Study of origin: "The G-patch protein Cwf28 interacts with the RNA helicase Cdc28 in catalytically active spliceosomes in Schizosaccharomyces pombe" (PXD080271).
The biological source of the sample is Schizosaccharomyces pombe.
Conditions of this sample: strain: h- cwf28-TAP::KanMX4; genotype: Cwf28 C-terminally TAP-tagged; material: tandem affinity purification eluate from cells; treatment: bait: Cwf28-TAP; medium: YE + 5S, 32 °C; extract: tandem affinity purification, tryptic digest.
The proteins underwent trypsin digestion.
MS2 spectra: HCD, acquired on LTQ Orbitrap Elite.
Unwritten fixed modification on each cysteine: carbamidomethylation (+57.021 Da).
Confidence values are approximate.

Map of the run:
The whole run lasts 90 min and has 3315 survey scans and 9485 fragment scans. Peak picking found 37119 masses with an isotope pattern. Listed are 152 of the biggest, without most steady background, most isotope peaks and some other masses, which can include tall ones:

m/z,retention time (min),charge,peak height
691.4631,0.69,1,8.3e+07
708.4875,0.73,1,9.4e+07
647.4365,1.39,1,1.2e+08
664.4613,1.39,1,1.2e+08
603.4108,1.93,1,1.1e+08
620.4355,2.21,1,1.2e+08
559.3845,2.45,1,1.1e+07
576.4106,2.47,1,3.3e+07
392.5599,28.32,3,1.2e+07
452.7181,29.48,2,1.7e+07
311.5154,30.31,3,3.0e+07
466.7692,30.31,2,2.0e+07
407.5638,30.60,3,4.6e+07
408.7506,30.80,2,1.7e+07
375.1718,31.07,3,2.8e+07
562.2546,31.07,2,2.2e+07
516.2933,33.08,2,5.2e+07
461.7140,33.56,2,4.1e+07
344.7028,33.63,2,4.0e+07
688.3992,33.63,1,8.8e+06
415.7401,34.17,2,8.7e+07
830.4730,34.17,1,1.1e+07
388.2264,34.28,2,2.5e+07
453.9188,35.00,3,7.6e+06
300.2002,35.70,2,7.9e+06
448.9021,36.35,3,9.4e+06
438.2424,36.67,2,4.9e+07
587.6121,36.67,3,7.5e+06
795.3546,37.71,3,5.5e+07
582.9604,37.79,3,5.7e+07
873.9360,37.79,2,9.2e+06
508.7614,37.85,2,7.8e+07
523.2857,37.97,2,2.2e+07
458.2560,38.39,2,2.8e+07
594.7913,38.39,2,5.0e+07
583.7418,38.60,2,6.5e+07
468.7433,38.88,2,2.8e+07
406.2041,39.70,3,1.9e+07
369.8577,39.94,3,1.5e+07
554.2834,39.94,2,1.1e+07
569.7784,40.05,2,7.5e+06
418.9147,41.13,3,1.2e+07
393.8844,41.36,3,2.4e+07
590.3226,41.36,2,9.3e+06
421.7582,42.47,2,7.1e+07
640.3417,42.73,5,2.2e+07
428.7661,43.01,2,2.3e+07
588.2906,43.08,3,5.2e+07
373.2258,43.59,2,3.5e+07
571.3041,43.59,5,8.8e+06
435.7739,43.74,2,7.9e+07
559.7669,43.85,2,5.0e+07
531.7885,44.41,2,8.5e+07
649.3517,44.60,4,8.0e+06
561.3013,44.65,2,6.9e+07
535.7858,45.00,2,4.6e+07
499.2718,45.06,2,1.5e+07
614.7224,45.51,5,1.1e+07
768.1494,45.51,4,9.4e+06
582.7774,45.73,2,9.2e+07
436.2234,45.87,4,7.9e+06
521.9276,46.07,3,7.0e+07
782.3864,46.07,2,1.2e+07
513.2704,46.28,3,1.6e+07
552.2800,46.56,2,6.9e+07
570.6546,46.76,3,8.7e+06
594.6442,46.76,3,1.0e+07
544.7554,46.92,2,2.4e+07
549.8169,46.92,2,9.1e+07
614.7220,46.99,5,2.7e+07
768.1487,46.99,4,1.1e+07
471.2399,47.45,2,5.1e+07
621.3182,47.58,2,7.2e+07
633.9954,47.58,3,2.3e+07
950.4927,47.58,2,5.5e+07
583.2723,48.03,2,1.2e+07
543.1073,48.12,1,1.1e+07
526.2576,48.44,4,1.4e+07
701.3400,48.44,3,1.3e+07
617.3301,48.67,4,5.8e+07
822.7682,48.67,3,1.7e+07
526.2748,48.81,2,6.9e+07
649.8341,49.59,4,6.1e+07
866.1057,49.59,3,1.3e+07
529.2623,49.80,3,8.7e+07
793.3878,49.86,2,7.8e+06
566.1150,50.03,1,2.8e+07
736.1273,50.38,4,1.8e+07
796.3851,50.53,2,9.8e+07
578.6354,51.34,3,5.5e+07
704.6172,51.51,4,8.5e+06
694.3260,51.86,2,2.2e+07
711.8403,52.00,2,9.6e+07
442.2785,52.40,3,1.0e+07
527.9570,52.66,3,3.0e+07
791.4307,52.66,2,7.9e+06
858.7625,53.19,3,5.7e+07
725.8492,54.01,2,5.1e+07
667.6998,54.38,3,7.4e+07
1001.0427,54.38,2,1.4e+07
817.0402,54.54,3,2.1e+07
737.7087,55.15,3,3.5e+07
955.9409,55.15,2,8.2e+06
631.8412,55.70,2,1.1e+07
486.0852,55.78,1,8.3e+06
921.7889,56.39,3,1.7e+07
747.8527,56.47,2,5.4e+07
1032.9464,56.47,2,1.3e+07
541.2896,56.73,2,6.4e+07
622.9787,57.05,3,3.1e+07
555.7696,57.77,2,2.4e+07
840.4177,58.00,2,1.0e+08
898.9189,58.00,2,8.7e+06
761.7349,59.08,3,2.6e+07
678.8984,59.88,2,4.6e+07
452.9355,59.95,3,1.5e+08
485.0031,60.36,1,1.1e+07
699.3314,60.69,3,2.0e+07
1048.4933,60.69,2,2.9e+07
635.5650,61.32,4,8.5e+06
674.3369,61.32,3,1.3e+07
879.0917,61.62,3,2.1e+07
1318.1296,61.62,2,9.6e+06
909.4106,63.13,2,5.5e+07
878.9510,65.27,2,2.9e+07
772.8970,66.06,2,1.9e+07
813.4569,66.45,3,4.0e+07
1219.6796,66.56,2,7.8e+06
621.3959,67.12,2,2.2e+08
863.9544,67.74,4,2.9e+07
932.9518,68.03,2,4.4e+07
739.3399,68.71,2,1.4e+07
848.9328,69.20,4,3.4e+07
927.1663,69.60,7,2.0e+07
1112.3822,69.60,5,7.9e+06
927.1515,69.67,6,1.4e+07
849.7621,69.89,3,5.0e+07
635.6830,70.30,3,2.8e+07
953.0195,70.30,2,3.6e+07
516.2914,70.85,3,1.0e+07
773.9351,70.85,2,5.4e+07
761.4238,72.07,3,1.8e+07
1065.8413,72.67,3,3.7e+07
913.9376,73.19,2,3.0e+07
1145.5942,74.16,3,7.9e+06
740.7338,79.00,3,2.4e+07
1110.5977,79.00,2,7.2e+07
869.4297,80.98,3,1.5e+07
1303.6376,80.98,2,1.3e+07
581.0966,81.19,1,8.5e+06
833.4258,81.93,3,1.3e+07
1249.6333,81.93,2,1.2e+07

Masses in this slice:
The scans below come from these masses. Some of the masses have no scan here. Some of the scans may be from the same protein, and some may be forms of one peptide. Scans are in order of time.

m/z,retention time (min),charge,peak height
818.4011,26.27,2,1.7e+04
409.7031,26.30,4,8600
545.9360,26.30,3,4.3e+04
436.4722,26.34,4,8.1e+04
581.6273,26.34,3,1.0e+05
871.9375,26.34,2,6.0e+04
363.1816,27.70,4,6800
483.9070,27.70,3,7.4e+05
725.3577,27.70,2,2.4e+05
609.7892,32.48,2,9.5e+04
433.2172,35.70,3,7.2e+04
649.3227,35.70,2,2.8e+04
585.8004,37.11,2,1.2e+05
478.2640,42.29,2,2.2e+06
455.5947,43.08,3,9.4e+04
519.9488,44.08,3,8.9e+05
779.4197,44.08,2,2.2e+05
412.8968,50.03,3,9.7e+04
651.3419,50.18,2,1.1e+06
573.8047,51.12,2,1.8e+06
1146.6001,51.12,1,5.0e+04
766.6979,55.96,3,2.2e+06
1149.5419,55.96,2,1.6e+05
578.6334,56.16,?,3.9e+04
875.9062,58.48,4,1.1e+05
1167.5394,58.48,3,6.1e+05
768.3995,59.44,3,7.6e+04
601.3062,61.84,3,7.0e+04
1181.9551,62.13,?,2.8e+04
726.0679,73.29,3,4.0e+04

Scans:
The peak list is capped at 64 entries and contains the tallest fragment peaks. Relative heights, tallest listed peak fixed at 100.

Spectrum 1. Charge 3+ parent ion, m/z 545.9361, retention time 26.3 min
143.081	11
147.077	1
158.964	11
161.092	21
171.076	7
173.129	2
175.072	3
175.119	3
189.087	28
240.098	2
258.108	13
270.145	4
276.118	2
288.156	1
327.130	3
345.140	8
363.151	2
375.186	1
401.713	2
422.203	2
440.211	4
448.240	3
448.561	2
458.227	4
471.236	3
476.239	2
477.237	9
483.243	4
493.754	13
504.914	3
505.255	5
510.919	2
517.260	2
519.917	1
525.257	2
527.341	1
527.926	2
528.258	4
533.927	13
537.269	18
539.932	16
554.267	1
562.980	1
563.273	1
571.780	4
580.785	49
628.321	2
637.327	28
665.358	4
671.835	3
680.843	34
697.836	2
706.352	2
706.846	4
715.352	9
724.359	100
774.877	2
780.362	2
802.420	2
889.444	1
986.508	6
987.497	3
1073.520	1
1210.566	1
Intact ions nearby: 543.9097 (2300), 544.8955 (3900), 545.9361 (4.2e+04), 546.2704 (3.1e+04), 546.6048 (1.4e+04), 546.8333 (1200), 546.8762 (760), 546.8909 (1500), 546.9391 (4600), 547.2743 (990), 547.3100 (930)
Candidate sequences:
* STSSLSSPSHSTSSKR	99%
Source protein: Eukaryotic translation initiation factor 4 gamma (tif471, Q10475)
Peak identities: [(147.08, "internal-SS-CO"), (161.09, "a2"), (171.08, "b2-H2O"), (175.07, "internal-SS"), (175.12, "y1"), (189.09, "b2"), (258.11, "b3-H2O"), (270.15, "internal-SSL-H2O"), (276.12, "b3"), (288.16, "internal-SSL"), (345.14, "b4-H2O"), (363.15, "b4"), (375.19, "internal-SSLS"), (401.71, "y7^2"), (448.24, "a5"), (458.23, "b5-H2O"), (476.24, "b5"), (483.24, "y14^3"), (493.75, "y9^2"), (528.26, "y10-H2O^2"), (537.27, "y10^2"), (539.93, "p-H2O^3"), (563.27, "b6"), (571.78, "y11-H2O^2"), (580.79, "y11^2"), (628.32, "y12-H2O^2"), (637.33, "y12^2"), (665.36, "y6"), (671.84, "y13-H2O^2"), (680.84, "y13^2"), (715.35, "y14-H2O^2"), (724.36, "y14^2"), (774.88, "y15^2"), (802.42, "y7"), (889.44, "y8"), (986.51, "y9"), (1073.52, "y10")]

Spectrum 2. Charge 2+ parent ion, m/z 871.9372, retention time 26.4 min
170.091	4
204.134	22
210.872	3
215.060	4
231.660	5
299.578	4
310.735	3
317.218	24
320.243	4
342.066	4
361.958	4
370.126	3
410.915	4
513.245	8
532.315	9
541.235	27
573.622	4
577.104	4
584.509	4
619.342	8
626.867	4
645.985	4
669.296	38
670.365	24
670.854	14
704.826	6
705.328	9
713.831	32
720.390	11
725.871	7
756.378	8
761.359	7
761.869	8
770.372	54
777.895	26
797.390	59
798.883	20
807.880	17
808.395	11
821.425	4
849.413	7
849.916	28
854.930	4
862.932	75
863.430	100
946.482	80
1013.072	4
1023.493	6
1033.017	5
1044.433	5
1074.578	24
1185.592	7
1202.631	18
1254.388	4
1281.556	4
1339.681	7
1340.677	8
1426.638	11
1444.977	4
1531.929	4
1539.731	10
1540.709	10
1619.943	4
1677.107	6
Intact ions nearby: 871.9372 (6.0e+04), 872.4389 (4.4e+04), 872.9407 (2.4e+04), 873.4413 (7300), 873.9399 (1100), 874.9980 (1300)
Candidate sequences:
* TSSQHQKPETSSQIGK	99%
Source protein: Eukaryotic translation initiation factor 4 gamma (tif471, Q10475)
Peak identities: [(204.13, "y2"), (317.22, "y3"), (532.32, "y5"), (541.24, "b5"), (619.34, "y6"), (669.30, "b6"), (704.83, "b13-H2O^2"), (705.33, "b13-NH3^2"), (713.83, "b13^2"), (720.39, "y7"), (725.87, "y13-NH3^2"), (761.36, "b14-H2O^2"), (761.87, "b14-NH3^2"), (770.37, "b14^2"), (777.90, "y14^2"), (797.39, "b7"), (798.88, "b15^2"), (821.43, "y15^2"), (862.93, "p-H2O^2"), (863.43, "p-NH3^2"), (946.48, "y9"), (1023.49, "b9"), (1074.58, "y10"), (1185.59, "y11-NH3"), (1202.63, "y11"), (1281.56, "b12-NH3"), (1339.68, "y12"), (1340.68, "y12 iso1"), (1426.64, "b13"), (1539.73, "b14")]

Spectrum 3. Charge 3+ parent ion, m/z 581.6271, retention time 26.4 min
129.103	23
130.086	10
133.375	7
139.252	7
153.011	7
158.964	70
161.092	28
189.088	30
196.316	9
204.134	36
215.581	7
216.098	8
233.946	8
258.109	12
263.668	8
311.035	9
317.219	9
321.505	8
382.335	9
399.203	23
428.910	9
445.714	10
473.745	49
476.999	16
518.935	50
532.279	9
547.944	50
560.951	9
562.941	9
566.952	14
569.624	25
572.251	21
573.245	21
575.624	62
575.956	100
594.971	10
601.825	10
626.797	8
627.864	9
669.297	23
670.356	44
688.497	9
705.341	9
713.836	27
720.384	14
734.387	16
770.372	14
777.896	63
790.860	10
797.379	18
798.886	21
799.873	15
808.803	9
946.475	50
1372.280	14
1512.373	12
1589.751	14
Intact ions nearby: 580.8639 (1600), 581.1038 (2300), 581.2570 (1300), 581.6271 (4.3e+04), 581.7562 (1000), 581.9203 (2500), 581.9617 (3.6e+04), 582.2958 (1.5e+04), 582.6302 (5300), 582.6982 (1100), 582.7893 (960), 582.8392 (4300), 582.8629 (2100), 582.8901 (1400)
Same neutral mass as scan 2, at another charge and at about the same time. Shared peaks include scan 2's b13^2, b14^2, b15^2, y2, y3, y7, y9 and y14^2.
Candidate sequences:
* TSSQHQKPETSSQIGK	99%
Source protein: Eukaryotic translation initiation factor 4 gamma (tif471, Q10475)
Peak identities: [(129.10, "y1-H2O"), (130.09, "y1-NH3"), (161.09, "a2"), (189.09, "b2"), (204.13, "y2"), (216.10, "internal-SQ"), (258.11, "b3-H2O"), (317.22, "y3"), (399.20, "b7^2"), (473.75, "y9^2"), (518.94, "y14^3"), (547.94, "y15^3"), (575.62, "p-H2O^3"), (575.96, "p-NH3^3"), (601.83, "y11^2"), (669.30, "b6"), (670.36, "y12^2"), (713.84, "b13^2"), (720.38, "y7"), (734.39, "y13^2"), (770.37, "b14^2"), (777.90, "y14^2"), (797.38, "b7"), (798.89, "b15^2"), (946.48, "y9")]

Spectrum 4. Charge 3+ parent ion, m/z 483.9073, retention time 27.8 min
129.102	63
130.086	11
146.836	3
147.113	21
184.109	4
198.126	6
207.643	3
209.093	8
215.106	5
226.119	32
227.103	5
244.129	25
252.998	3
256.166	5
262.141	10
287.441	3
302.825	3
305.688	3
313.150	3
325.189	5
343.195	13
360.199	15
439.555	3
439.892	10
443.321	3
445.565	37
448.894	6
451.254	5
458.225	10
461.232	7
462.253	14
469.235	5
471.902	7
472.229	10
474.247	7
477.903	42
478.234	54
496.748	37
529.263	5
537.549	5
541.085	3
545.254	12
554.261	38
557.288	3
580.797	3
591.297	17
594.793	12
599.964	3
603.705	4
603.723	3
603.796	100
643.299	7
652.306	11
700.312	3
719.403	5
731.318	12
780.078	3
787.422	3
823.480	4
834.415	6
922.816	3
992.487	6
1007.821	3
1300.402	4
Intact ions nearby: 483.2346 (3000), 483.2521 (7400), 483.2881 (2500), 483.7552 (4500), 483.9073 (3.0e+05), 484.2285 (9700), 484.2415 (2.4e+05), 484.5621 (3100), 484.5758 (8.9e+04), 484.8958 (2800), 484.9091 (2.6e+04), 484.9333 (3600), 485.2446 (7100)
Candidate sequences:
* DKVDASDKETVDK	99%
Source protein: Probable heat shock protein ssa2 (ssa2, O59855)
Peak identities: [(129.10, "y1-H2O"), (130.09, "y1-NH3"), (147.11, "y1"), (226.12, "b2-H2O"), (227.10, "b2-NH3"), (244.13, "b2"), (262.14, "y2"), (325.19, "b3-H2O"), (343.20, "b3"), (360.20, "y6^2"), (445.57, "y12^3"), (458.23, "b4"), (461.23, "y8^2"), (462.25, "y4"), (477.90, "p-H2O^3"), (478.23, "p-NH3^3"), (496.75, "y9^2"), (529.26, "b5"), (545.25, "b10^2"), (554.26, "y10^2"), (591.30, "y5"), (594.79, "b11^2"), (603.80, "y11^2"), (643.30, "b12-H2O^2"), (652.31, "b12^2"), (719.40, "y6"), (731.32, "b7"), (834.42, "y7"), (992.49, "y9")]

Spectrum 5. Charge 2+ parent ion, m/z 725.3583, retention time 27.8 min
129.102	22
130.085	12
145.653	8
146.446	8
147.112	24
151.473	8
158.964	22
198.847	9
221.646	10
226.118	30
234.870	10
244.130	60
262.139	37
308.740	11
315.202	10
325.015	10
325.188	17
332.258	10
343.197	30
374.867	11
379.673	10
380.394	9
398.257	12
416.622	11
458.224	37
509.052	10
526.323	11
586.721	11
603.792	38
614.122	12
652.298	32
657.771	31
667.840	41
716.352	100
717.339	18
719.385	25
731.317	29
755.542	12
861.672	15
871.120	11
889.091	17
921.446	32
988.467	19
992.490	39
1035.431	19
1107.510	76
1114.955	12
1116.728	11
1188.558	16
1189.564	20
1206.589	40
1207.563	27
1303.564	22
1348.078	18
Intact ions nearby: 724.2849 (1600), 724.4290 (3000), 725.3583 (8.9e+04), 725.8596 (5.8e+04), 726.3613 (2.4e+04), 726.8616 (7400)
Same neutral mass as scan 4, at another charge and at about the same time. Shared peaks include that scan's b3, b4, b7, b12^2, y1, y2, y9 and y11^2.
Candidate sequences:
* DKVDASDKETVDK	99%
Source protein: Probable heat shock protein ssa2 (ssa2, O59855)
Peak identities: [(129.10, "y1-H2O"), (130.09, "y1-NH3"), (147.11, "y1"), (226.12, "b2-H2O"), (244.13, "b2"), (262.14, "y2"), (315.20, "a3"), (325.19, "b3-H2O"), (343.20, "b3"), (458.22, "b4"), (603.79, "y11^2"), (652.30, "b12^2"), (667.84, "y12^2"), (716.35, "p-H2O^2"), (719.39, "y6"), (731.32, "b7"), (921.45, "y8"), (988.47, "b9"), (992.49, "y9"), (1107.51, "y10"), (1188.56, "b11"), (1189.56, "y11-NH3"), (1206.59, "y11")]

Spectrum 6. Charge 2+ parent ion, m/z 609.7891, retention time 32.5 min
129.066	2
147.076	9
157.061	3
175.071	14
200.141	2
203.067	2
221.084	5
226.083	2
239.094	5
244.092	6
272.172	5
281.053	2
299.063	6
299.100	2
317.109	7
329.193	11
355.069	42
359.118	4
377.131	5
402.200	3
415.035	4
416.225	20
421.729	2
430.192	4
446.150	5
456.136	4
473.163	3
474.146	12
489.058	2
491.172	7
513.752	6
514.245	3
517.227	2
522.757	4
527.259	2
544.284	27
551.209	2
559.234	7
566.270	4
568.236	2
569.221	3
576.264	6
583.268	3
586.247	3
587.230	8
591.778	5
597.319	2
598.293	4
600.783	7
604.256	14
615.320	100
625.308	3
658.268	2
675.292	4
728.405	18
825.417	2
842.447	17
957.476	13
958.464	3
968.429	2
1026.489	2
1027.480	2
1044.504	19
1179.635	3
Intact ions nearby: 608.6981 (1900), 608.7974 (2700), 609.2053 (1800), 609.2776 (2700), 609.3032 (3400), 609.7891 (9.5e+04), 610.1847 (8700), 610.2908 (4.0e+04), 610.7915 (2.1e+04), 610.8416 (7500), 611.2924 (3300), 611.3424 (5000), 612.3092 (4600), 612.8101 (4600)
Candidate sequences:
* SSSDNIAQSGPR	99%
Source protein: RNA polymerase II degradation factor 1 (def1, O43024)
Peak identities: [(147.08, "a2"), (157.06, "b2-H2O"), (175.07, "b2"), (203.07, "internal-SD"), (244.09, "b3-H2O"), (272.17, "y2"), (299.10, "internal-SDN-H2O"), (317.11, "internal-SDN"), (329.19, "y3"), (359.12, "b4-H2O"), (377.13, "b4"), (416.23, "y4"), (421.73, "y8^2"), (430.19, "internal-SDNI"), (473.16, "b5-H2O"), (474.15, "b5-NH3"), (491.17, "b5"), (513.75, "y10-H2O^2"), (514.25, "y10-NH3^2"), (522.76, "y10^2"), (527.26, "y5-NH3"), (544.28, "y5"), (566.27, "y11^2"), (576.26, "a6"), (586.25, "b6-H2O"), (587.23, "b6-NH3"), (598.29, "y6-NH3"), (600.78, "p-H2O^2"), (604.26, "b6"), (615.32, "y6"), (658.27, "b7-NH3"), (675.29, "b7"), (728.41, "y7"), (825.42, "y8-NH3"), (842.45, "y8"), (957.48, "y9"), (1026.49, "y10-H2O"), (1027.48, "y10-NH3"), (1044.50, "y10")]

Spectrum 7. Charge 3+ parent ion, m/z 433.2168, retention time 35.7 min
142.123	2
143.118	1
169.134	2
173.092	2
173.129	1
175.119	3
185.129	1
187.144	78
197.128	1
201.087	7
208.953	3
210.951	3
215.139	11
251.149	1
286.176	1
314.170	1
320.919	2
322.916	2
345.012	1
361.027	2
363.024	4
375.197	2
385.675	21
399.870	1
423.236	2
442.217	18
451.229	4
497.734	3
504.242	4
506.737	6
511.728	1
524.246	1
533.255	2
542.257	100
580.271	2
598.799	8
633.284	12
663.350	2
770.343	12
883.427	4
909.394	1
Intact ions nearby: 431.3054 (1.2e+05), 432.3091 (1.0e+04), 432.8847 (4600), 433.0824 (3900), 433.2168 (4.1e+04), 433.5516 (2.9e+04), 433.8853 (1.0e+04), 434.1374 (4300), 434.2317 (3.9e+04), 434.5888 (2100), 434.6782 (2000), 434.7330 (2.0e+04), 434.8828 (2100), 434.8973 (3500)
Candidate sequences:
* TIAEIHEEAER	99%
Source protein: Eukaryotic translation initiation factor 4 gamma (tif471, Q10475)
Peak identities: [(173.09, "internal-AE-CO"), (175.12, "y1"), (185.13, "internal-IA"), (187.14, "a2"), (197.13, "b2-H2O"), (201.09, "internal-AE"), (215.14, "b2"), (251.15, "internal-IH"), (286.18, "b3"), (314.17, "internal-IAE"), (375.20, "y3"), (385.68, "y6^2"), (442.22, "y7^2"), (451.23, "internal-AEIH"), (497.73, "y8-H2O^2"), (504.24, "y4"), (506.74, "y8^2"), (533.26, "y9-H2O^2"), (542.26, "y9^2"), (598.80, "y10^2"), (633.28, "y5"), (770.34, "y6"), (883.43, "y7")]

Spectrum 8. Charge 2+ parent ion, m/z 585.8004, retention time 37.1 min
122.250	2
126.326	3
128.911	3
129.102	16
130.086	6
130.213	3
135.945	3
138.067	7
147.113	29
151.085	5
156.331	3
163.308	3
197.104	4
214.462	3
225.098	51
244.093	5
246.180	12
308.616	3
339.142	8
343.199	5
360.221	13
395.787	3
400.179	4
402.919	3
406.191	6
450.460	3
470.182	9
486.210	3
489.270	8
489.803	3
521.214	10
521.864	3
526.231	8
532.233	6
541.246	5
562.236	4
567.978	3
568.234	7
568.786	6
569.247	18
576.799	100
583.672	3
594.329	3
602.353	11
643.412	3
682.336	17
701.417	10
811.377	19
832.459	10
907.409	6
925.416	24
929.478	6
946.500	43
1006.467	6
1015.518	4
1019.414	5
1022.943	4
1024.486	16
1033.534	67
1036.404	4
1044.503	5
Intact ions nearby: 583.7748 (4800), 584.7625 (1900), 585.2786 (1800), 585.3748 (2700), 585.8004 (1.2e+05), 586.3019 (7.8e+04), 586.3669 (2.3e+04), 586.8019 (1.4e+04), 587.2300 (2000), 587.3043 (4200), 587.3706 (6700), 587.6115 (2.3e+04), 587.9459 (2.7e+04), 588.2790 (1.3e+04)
Candidate sequences:
* HSNMVLENVK	99%
Source protein: Small nuclear ribonucleoprotein Sm D2 (smd2, O14036)
Peak identities: [(129.10, "y1-H2O"), (130.09, "y1-NH3"), (147.11, "y1"), (197.10, "a2"), (225.10, "b2"), (244.09, "internal-EN"), (246.18, "y2"), (339.14, "b3"), (343.20, "y3-NH3"), (360.22, "y3"), (406.19, "b7^2"), (470.18, "b4"), (489.27, "y4"), (569.25, "b5"), (576.80, "p-H2O^2"), (602.35, "y5"), (682.34, "b6"), (701.42, "y6"), (811.38, "b7"), (832.46, "y7"), (907.41, "b8-H2O"), (925.42, "b8"), (929.48, "y8-NH3"), (946.50, "y8"), (1006.47, "b9-H2O"), (1015.52, "y9-H2O"), (1024.49, "b9"), (1033.53, "y9")]

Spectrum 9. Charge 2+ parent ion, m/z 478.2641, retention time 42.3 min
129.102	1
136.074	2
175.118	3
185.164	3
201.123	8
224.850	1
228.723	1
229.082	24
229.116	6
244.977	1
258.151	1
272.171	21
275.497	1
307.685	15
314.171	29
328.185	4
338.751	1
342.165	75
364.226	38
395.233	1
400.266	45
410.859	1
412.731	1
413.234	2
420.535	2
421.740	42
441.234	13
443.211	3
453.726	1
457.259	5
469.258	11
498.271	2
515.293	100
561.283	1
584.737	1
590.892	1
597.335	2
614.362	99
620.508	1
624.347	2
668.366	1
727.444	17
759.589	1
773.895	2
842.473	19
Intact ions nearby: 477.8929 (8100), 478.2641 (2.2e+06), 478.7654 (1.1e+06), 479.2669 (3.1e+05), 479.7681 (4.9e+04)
Candidate sequences:
* (ac)-ADLVDKPR	99%
Source protein: Small nuclear ribonucleoprotein Sm D2 (smd2, O14036)
Peak identities: [(175.12, "y1"), (201.12, "internal-DL-CO"), (229.08, "b2"), (229.12, "internal-DL"), (258.15, "y4^2"), (272.17, "y2"), (307.69, "y5^2"), (314.17, "a3"), (328.19, "internal-DLV"), (342.17, "b3"), (364.23, "y6^2"), (400.27, "y3"), (412.73, "y7-H2O^2"), (421.74, "y7^2"), (441.23, "b4"), (443.21, "internal-DLVD"), (469.26, "p-H2O^2"), (498.27, "y4-NH3"), (515.29, "y4"), (597.34, "y5-NH3"), (614.36, "y5"), (727.44, "y6"), (842.47, "y7")]

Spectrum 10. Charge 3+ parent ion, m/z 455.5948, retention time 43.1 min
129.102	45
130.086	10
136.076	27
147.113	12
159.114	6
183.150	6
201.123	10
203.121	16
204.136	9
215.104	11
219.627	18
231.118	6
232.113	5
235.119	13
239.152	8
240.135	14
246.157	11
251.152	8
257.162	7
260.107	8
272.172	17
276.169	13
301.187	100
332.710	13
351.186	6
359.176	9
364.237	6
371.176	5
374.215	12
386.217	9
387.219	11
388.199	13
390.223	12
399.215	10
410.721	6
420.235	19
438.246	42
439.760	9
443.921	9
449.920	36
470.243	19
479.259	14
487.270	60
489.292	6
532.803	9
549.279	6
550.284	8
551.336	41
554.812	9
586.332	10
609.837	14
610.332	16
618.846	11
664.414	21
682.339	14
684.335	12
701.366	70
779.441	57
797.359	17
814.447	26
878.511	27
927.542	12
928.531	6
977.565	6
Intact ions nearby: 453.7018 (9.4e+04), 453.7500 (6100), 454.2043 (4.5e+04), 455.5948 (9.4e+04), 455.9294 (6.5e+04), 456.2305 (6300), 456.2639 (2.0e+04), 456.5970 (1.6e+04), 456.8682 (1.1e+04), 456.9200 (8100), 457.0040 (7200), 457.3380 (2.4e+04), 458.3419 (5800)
Candidate sequences:
* KQMVVDILHPGK	99%
Source protein: Small ribosomal subunit protein eS24A (rps2401, O13784) (or a close relative)
Peak identities: [(129.10, "y1-H2O"), (130.09, "y1-NH3"), (147.11, "y1"), (203.12, "internal-MV-CO"), (204.14, "y2"), (215.10, "internal-VD"), (219.63, "y4^2"), (231.12, "internal-MV"), (232.11, "internal-QM-CO"), (235.12, "internal-HP"), (239.15, "b2-H2O"), (240.14, "b2-NH3"), (251.15, "internal-LH"), (257.16, "b2"), (260.11, "internal-QM"), (276.17, "y5^2"), (301.19, "y3"), (332.71, "y6^2"), (351.19, "b6^2"), (359.18, "internal-QMV"), (364.24, "internal-ILH"), (371.18, "b3-NH3"), (388.20, "b3"), (390.22, "y7^2"), (399.22, "b7-NH3^2"), (420.24, "y4-H2O"), (438.25, "y4"), (439.76, "y8^2"), (449.92, "p-NH3^3"), (470.24, "b4-NH3"), (479.26, "internal-DILH"), (487.27, "b4"), (489.29, "y9^2"), (532.80, "b9^2"), (551.34, "y5"), (554.81, "y10^2"), (586.33, "b5"), (609.84, "b11^2"), (610.33, "y11-NH3^2"), (618.85, "y11^2"), (664.41, "y6"), (684.34, "b6-NH3"), (701.37, "b6"), (779.44, "y7"), (814.45, "b7"), (878.51, "y8"), (927.54, "b8"), (977.57, "y9")]

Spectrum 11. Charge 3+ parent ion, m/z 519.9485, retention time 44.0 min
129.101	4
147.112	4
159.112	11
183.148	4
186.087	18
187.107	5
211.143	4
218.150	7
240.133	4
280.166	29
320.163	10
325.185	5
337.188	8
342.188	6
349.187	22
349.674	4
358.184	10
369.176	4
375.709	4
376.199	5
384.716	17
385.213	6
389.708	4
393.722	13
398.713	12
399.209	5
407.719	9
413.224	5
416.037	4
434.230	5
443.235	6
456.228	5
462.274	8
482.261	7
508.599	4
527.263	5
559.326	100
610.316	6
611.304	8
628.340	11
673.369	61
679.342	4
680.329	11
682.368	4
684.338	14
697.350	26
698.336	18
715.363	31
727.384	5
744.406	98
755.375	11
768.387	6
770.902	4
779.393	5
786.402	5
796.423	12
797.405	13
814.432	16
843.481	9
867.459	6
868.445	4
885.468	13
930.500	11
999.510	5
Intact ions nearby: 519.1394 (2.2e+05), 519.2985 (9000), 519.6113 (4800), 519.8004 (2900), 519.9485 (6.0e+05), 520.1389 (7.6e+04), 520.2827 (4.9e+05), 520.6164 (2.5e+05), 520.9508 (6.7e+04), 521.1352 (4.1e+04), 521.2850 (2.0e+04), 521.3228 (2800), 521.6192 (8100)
Candidate sequences:
* QKELESVANPIMAK	99%
Source protein: Probable heat shock protein ssa2 (ssa2, O59855)
Peak identities: [(129.10, "y1-H2O"), (147.11, "y1"), (159.11, "internal-SV-CO"), (183.15, "internal-PI-CO"), (186.09, "internal-AN"), (187.11, "internal-SV"), (211.14, "internal-PI"), (218.15, "y2"), (240.13, "b2-NH3"), (280.17, "y5^2"), (325.19, "internal-NPI"), (337.19, "y6^2"), (349.19, "y3"), (349.67, "b6-NH3^2"), (358.18, "b6^2"), (369.18, "b3-NH3"), (398.71, "b7-H2O^2"), (399.21, "b7-NH3^2"), (407.72, "b7^2"), (413.22, "internal-PIMA"), (434.23, "b8-H2O^2"), (443.24, "b8^2"), (456.23, "internal-NPIM"), (462.27, "y4"), (482.26, "b4-NH3"), (559.33, "y5"), (610.32, "b5-H2O"), (611.30, "b5-NH3"), (673.37, "y6"), (697.35, "b6-H2O"), (698.34, "b6-NH3"), (715.36, "b6"), (727.38, "y7-NH3"), (744.41, "y7"), (796.42, "b7-H2O"), (797.41, "b7-NH3"), (814.43, "b7"), (843.48, "y8"), (867.46, "b8-H2O"), (868.45, "b8-NH3"), (885.47, "b8"), (930.50, "y9"), (999.51, "b9")]

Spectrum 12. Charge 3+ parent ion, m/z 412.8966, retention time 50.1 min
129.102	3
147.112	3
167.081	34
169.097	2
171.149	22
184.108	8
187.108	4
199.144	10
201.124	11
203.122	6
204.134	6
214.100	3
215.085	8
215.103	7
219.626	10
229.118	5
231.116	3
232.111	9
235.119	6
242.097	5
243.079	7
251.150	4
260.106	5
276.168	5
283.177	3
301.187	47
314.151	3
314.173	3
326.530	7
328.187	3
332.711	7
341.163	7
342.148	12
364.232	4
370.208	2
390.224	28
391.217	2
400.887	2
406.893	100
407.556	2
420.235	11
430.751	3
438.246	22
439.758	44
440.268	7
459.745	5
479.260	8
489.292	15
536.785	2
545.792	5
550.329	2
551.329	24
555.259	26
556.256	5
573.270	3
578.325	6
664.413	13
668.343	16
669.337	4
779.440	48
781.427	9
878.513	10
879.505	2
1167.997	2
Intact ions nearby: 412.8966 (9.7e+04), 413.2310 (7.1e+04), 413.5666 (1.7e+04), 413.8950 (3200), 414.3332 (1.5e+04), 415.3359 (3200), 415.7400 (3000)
Against scan 10, this peptide measures about 128.09 Da lighter. The peaks in common include that scan's y5^2, y6, y6^2, y7, y7^2, y8, y8^2 and y9^2. Shifted by that mass, divided by the ion's charge: that scan's b3 to 260.11 (b2 here), b6 to 573.27 (b5 here), b11^2 to 545.79 (b10^2 here).
Candidate sequences:
* QMVVDILHPGK	99%
Source protein: Small ribosomal subunit protein eS24A (rps2401, O13784) (or a close relative)
Peak identities: [(129.10, "y1-H2O"), (147.11, "y1"), (171.15, "internal-VV-CO"), (187.11, "y2-NH3"), (199.14, "internal-VV"), (201.12, "internal-DI-CO"), (203.12, "internal-MV-CO"), (204.13, "y2"), (215.10, "internal-VD"), (219.63, "y4^2"), (229.12, "internal-DI"), (231.12, "internal-MV"), (232.11, "a2"), (235.12, "internal-HP"), (242.10, "b2-H2O"), (243.08, "b2-NH3"), (251.15, "internal-LH"), (260.11, "b2"), (276.17, "y5^2"), (283.18, "y3-H2O"), (301.19, "y3"), (314.17, "internal-VVD"), (326.53, "y9^3"), (328.19, "internal-VDI"), (332.71, "y6^2"), (341.16, "b3-H2O"), (342.15, "b3-NH3"), (364.23, "internal-ILH"), (370.21, "y10^3"), (390.22, "y7^2"), (406.89, "p-H2O^3"), (420.24, "y4-H2O"), (430.75, "y8-H2O^2"), (438.25, "y4"), (439.76, "y8^2"), (459.75, "b8-H2O^2"), (479.26, "internal-DILH"), (489.29, "y9^2"), (536.79, "b10-H2O^2"), (545.79, "b10^2"), (551.33, "y5"), (555.26, "b5-H2O"), (573.27, "b5"), (664.41, "y6"), (668.34, "b6-H2O"), (779.44, "y7"), (781.43, "b7-H2O"), (878.51, "y8")]

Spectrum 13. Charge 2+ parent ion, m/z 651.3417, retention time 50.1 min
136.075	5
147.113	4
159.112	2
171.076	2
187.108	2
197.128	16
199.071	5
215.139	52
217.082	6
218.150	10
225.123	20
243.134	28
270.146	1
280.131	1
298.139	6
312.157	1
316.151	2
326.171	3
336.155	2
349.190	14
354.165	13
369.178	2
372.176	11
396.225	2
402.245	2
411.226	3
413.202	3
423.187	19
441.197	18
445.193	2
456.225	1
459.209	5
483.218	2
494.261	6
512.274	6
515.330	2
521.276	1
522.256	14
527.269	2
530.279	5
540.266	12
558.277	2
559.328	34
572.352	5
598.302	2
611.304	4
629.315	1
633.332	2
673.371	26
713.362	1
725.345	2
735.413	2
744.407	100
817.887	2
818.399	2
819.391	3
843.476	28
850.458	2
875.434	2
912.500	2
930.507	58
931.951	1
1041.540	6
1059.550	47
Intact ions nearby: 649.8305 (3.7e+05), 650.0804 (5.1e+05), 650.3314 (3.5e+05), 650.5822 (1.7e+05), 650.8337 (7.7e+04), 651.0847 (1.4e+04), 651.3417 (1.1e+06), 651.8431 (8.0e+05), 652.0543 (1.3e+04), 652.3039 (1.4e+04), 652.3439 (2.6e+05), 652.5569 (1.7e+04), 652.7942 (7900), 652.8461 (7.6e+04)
Relative to scan 11, the neutral mass is about 256.15 Da lighter. The peaks in common include scan 11's y1, y2, y3, y5, y6, y7, y8 and y9. Moved by the same mass: that scan's b6 to 459.21 (b4 here), b7 to 558.28 (b5 here), b8 to 629.32 (b6 here).
Candidate sequences:
* ELESVANPIMAK	99%
Source protein: Probable heat shock protein ssa2 (ssa2, O59855)
Peak identities: [(147.11, "y1"), (159.11, "internal-SV-CO"), (187.11, "internal-SV"), (199.07, "internal-ES-H2O"), (215.14, "a2"), (217.08, "internal-ES"), (218.15, "y2"), (225.12, "b2-H2O"), (243.13, "b2"), (298.14, "internal-ESV-H2O"), (316.15, "internal-ESV"), (349.19, "y3"), (354.17, "b3-H2O"), (372.18, "b3"), (396.23, "internal-ANPI"), (441.20, "b4-H2O"), (456.23, "internal-NPIM"), (459.21, "b4"), (521.28, "y10-H2O^2"), (530.28, "y10^2"), (540.27, "b5-H2O"), (558.28, "b5"), (559.33, "y5"), (611.30, "b6-H2O"), (629.32, "b6"), (673.37, "y6"), (725.35, "b7-H2O"), (744.41, "y7"), (843.48, "y8"), (912.50, "y9-H2O"), (930.51, "y9"), (1041.54, "y10-H2O"), (1059.55, "y10")]
Probably co-isolated: ETEVHEKPSQLPDSGLNYGLNIR, 4+, precursor 649.83. Ions: y3 402.25, y4 515.33, y5 572.35, y6 735.41

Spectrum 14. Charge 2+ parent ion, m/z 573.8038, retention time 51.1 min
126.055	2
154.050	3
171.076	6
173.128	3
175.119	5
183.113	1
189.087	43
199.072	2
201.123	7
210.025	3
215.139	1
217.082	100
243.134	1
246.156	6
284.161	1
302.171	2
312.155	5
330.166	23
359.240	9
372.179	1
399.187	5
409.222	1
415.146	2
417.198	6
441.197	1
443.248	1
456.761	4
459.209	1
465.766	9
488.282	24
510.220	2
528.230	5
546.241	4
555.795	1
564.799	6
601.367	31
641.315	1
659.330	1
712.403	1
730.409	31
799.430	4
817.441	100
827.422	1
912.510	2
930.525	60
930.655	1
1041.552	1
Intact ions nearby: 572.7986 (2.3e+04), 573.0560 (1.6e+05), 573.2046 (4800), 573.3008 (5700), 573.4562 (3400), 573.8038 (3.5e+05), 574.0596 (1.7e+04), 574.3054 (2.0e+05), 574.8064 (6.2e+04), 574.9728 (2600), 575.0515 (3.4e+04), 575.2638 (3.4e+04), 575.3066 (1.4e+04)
Candidate sequences:
* SELSEIELAR	99%
Source protein: Small nuclear ribonucleoprotein Sm D2 (smd2, O14036)
Peak identities: [(173.13, "internal-LS-CO"), (175.12, "y1"), (183.11, "internal-LS-H2O"), (189.09, "a2"), (199.07, "b2-H2O"), (201.12, "internal-LS"), (215.14, "internal-EL-CO"), (217.08, "b2"), (243.13, "internal-EL"), (246.16, "y2"), (302.17, "a3"), (312.16, "b3-H2O"), (330.17, "b3"), (359.24, "y3"), (372.18, "internal-EIE"), (399.19, "b4-H2O"), (409.22, "y7^2"), (417.20, "b4"), (443.25, "internal-LSEI"), (456.76, "y8-H2O^2"), (459.21, "internal-ELSE"), (465.77, "y8^2"), (488.28, "y4"), (528.23, "b5-H2O"), (546.24, "b5"), (564.80, "p-H2O^2"), (601.37, "y5"), (641.32, "b6-H2O"), (659.33, "b6"), (712.40, "y6-H2O"), (730.41, "y6"), (799.43, "y7-H2O"), (817.44, "y7"), (912.51, "y8-H2O"), (930.53, "y8"), (1041.55, "y9-H2O")]

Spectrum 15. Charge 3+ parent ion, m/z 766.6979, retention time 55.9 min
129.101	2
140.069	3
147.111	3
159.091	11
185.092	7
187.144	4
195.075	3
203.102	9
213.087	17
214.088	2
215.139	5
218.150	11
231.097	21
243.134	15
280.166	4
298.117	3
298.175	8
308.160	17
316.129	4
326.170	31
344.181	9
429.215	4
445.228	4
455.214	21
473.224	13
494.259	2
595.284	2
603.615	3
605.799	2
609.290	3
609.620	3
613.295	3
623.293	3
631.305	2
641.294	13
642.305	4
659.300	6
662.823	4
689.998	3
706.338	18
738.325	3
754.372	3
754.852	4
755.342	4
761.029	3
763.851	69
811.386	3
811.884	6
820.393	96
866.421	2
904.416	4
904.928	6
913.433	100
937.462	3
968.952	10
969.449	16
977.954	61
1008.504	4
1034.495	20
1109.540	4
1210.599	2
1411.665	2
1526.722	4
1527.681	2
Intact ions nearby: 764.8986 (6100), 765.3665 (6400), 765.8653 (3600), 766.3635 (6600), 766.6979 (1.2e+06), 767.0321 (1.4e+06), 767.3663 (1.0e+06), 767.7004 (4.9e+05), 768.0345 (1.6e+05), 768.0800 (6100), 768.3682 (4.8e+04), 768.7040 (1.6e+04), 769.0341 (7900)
Candidate sequences:
* ETIEWLDSNTTAAKDEFEAK	99%
Source protein: Probable heat shock protein ssa2 (ssa2, O59855)
Peak identities: [(129.10, "y1-H2O"), (147.11, "y1"), (159.09, "immonium W"), (187.14, "internal-TI-CO"), (203.10, "a2"), (213.09, "b2-H2O"), (214.09, "b2-H2O iso1"), (215.14, "internal-TI"), (218.15, "y2"), (231.10, "b2"), (243.13, "internal-IE"), (298.12, "internal-EW-H2O"), (316.13, "internal-EW"), (326.17, "b3-H2O"), (344.18, "b3"), (429.22, "internal-IEW"), (445.23, "a4"), (455.21, "b4-H2O"), (473.22, "b4"), (494.26, "y4"), (605.80, "y11^2"), (623.29, "y5"), (631.31, "a5"), (641.29, "b5-H2O"), (659.30, "b5"), (662.82, "y12^2"), (690.00, "y18^3"), (706.34, "y13^2"), (738.33, "y6"), (754.37, "b6-H2O"), (754.85, "y14-H2O^2"), (755.34, "y14-NH3^2"), (761.03, "p-NH3^3"), (763.85, "y14^2"), (811.39, "y15-H2O^2"), (811.88, "y15-NH3^2"), (820.39, "y15^2"), (866.42, "y7"), (904.42, "y16-H2O^2"), (904.93, "y16-NH3^2"), (913.43, "y16^2"), (937.46, "y8"), (968.95, "y17-H2O^2"), (969.45, "y17-NH3^2"), (977.95, "y17^2"), (1008.50, "y9"), (1034.50, "y18^2"), (1109.54, "y10"), (1210.60, "y11"), (1411.67, "y13")]

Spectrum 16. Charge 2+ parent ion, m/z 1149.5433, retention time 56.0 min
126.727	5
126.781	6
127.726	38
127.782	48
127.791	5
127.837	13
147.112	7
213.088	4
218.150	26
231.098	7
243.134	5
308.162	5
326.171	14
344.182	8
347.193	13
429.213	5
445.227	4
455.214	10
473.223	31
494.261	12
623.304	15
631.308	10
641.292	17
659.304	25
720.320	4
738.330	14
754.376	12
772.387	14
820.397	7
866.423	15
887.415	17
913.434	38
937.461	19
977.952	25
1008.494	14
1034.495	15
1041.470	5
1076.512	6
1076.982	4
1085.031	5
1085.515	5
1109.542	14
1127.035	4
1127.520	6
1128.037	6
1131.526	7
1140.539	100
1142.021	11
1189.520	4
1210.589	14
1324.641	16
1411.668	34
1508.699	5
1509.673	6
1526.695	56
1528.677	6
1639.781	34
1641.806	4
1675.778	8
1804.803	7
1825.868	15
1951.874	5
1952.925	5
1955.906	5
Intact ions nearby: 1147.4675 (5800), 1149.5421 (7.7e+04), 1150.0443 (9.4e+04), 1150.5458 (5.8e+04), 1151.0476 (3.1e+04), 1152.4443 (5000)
Same neutral mass as scan 15, in a different charge state and at about the same time. Recurring here: scan 15's y9, y10, y11, y13, y15^2, y16^2, y17^2 and y18^2.
Candidate sequences:
* ETIEWLDSNTTAAKDEFEAK	99%
Source protein: Probable heat shock protein ssa2 (ssa2, O59855)
Peak identities: [(147.11, "y1"), (213.09, "b2-H2O"), (218.15, "y2"), (231.10, "b2"), (243.13, "internal-IE"), (326.17, "b3-H2O"), (344.18, "b3"), (347.19, "y3"), (429.21, "internal-IEW"), (445.23, "a4"), (455.21, "b4-H2O"), (473.22, "b4"), (494.26, "y4"), (623.30, "y5"), (631.31, "a5"), (641.29, "b5-H2O"), (659.30, "b5"), (720.32, "y6-H2O"), (738.33, "y6"), (754.38, "b6-H2O"), (772.39, "b6"), (820.40, "y15^2"), (866.42, "y7"), (887.42, "b7"), (913.43, "y16^2"), (937.46, "y8"), (977.95, "y17^2"), (1008.49, "y9"), (1034.50, "y18^2"), (1076.51, "y19-NH3^2"), (1109.54, "y10"), (1140.54, "p-H2O^2"), (1210.59, "y11"), (1324.64, "y12"), (1411.67, "y13"), (1508.70, "y14-H2O"), (1509.67, "y14-NH3"), (1526.70, "y14"), (1639.78, "y15"), (1675.78, "b15"), (1825.87, "y16"), (1951.87, "b17")]

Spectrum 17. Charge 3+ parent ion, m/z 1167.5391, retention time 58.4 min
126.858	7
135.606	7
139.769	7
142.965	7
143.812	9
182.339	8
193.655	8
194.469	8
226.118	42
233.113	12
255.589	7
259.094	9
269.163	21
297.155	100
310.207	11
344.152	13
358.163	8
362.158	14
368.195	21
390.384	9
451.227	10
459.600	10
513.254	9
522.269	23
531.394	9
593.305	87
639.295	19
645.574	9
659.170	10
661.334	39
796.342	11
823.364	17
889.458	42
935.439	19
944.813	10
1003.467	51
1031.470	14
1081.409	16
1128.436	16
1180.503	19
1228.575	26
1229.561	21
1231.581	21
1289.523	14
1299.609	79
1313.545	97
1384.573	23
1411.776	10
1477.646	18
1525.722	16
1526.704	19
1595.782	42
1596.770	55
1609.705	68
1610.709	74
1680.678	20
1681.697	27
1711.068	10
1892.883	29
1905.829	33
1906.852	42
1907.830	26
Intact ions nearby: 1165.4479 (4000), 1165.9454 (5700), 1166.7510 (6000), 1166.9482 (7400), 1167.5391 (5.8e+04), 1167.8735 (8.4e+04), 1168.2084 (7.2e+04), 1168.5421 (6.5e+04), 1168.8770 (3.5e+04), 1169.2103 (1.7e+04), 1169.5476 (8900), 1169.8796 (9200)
Candidate sequences:
* IYQAGGAPGGMPGAAPGAAPGAAPGAAPGGDNGPEVEEVD	90%
Source protein: Probable heat shock protein ssa2 (ssa2, O59855)
Peak identities: [(226.12, "internal-GAP"), (233.11, "y2"), (297.16, "internal-PGAA"), (344.15, "y3-H2O"), (358.16, "internal-EVE"), (362.16, "y3"), (451.23, "internal-PGAAPG"), (661.33, "b7"), (1003.47, "b11"), (1228.58, "b14"), (1299.61, "b15"), (1313.55, "y13"), (1384.57, "y14"), (1595.78, "b19"), (1609.71, "y17"), (1610.71, "y17 iso1"), (1905.83, "y21")]

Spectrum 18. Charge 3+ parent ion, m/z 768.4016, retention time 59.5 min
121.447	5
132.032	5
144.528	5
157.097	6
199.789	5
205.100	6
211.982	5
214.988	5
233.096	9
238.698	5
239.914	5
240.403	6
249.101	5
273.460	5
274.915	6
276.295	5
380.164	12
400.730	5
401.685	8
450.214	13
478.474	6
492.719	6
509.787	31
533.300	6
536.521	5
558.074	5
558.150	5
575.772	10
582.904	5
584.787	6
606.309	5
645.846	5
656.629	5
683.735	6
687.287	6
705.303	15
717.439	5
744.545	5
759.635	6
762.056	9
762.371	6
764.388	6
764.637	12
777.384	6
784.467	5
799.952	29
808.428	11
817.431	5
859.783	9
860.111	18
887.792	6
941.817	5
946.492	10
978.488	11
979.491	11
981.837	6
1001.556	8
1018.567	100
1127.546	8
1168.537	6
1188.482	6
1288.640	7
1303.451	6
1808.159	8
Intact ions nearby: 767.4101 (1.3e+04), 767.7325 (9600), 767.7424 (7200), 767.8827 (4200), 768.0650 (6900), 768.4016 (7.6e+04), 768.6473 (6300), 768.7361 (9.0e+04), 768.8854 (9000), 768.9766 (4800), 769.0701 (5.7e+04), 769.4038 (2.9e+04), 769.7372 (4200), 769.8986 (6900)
Candidate sequences:
* STSQETAPPVSTVPIQFGSITR	60%
* anything else	40%
Source protein: Eukaryotic translation initiation factor 4 gamma (tif471, Q10475), if the peptide is right
Peak identities: [(509.79, "y9^2"), (533.30, "y5"), (687.29, "b7-H2O"), (705.30, "b7"), (799.95, "y15^2"), (808.43, "y7"), (1018.57, "y9"), (1168.54, "b12-H2O")]

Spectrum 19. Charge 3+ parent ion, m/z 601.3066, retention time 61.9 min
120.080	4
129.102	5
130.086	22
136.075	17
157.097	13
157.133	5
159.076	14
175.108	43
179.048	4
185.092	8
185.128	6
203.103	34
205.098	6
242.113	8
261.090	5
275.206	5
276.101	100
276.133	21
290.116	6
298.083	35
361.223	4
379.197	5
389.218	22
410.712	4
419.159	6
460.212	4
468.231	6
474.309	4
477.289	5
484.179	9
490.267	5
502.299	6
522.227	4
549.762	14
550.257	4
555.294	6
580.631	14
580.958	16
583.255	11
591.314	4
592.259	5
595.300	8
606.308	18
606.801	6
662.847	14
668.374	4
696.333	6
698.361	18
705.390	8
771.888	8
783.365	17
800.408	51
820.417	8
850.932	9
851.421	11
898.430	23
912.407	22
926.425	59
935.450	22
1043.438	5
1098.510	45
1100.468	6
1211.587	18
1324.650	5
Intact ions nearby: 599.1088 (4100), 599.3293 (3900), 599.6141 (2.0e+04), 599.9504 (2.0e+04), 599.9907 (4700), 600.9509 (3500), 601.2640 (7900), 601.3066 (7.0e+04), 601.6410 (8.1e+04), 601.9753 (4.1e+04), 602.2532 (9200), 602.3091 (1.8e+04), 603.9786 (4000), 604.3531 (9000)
Candidate sequences:
* TTGFALIYDDVEAMKK	99%
Source protein: Small ribosomal subunit protein eS24A (rps2401, O13784)
Peak identities: [(120.08, "immonium F"), (129.10, "y1-H2O"), (130.09, "y1-NH3"), (136.08, "immonium Y"), (157.13, "internal-AL-CO"), (159.08, "internal-TG"), (175.11, "a2"), (185.09, "b2-H2O"), (185.13, "internal-AL"), (203.10, "b2"), (205.10, "internal-GF"), (242.11, "b3-H2O"), (275.21, "y2"), (276.13, "internal-GFA"), (389.22, "y3-NH3"), (410.71, "y7^2"), (460.21, "b5-H2O"), (468.23, "y8^2"), (477.29, "y4"), (549.76, "y9^2"), (591.31, "b6"), (595.30, "p-H2O^3"), (606.31, "y10^2"), (662.85, "y11^2"), (698.36, "y12^2"), (705.39, "y6"), (771.89, "y13^2"), (800.41, "y14^2"), (820.42, "y7"), (850.93, "y15^2"), (935.45, "y8"), (1098.51, "y9"), (1211.59, "y10")]

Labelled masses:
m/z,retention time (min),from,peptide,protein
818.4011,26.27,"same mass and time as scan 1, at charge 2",STSSLSSPSHSTSSKR,tif471
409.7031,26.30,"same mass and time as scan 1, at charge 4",STSSLSSPSHSTSSKR,tif471
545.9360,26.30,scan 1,STSSLSSPSHSTSSKR,tif471
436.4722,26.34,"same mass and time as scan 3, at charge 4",TSSQHQKPETSSQIGK,tif471
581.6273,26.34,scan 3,TSSQHQKPETSSQIGK,tif471
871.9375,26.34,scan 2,TSSQHQKPETSSQIGK,tif471
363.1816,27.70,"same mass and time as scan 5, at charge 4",DKVDASDKETVDK,ssa2
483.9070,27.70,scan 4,DKVDASDKETVDK,ssa2
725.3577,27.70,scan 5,DKVDASDKETVDK,ssa2
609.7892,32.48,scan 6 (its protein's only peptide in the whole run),SSSDNIAQSGPR,def1 (rests on one peptide)
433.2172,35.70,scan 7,TIAEIHEEAER,tif471
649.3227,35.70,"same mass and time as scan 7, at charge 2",TIAEIHEEAER,tif471
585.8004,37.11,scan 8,HSNMVLENVK,smd2
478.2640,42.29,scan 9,(ac)-ADLVDKPR,smd2
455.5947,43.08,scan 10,KQMVVDILHPGK,rps2401 (or a close relative)
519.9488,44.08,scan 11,QKELESVANPIMAK,ssa2
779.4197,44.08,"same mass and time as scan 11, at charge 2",QKELESVANPIMAK,ssa2
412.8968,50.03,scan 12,QMVVDILHPGK,rps2401 (or a close relative)
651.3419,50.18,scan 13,ELESVANPIMAK,ssa2
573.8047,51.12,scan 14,SELSEIELAR,smd2
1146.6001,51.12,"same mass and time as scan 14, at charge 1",SELSEIELAR,smd2
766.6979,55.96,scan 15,ETIEWLDSNTTAAKDEFEAK,ssa2
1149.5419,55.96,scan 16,ETIEWLDSNTTAAKDEFEAK,ssa2
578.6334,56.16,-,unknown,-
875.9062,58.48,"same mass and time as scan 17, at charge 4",IYQAGGAPGGMPGAAPGAAPGAAPGAAPGGDNGPEVEEVD,ssa2
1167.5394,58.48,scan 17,IYQAGGAPGGMPGAAPGAAPGAAPGAAPGGDNGPEVEEVD,ssa2
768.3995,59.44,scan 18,STSQETAPPVSTVPIQFGSITR (uncertain),"tif471, if the peptide is right"
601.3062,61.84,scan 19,TTGFALIYDDVEAMKK,rps2401
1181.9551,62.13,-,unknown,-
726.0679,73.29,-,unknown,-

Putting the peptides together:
- Scans 1, 2, 3 and 7: 3 peptides of Eukaryotic translation initiation factor 4 gamma (tif471, Q10475). These scans cover residues 123-138, 757-772 and 1258-1268 of its 1403 residues. Scan 18 may belong here too.
- Scans 4, 5, 11, 13, 15, 16 and 17: 5 peptides of Probable heat shock protein ssa2 (ssa2, O59855). These scans cover residues 558-570 and 574-647 of its 647 residues.
- Scans 8, 9 and 14: 3 peptides of Small nuclear ribonucleoprotein Sm D2 (smd2, O14036). These scans cover residues 2-19 and 63-72 of its 115 residues.
- Scans 10, 12 and 19: 3 peptides of Small ribosomal subunit protein eS24A (rps2401, O13784). These scans cover residues 21-32 and 69-84 of its 134 residues. 2 of the peptides could also come from a close relative.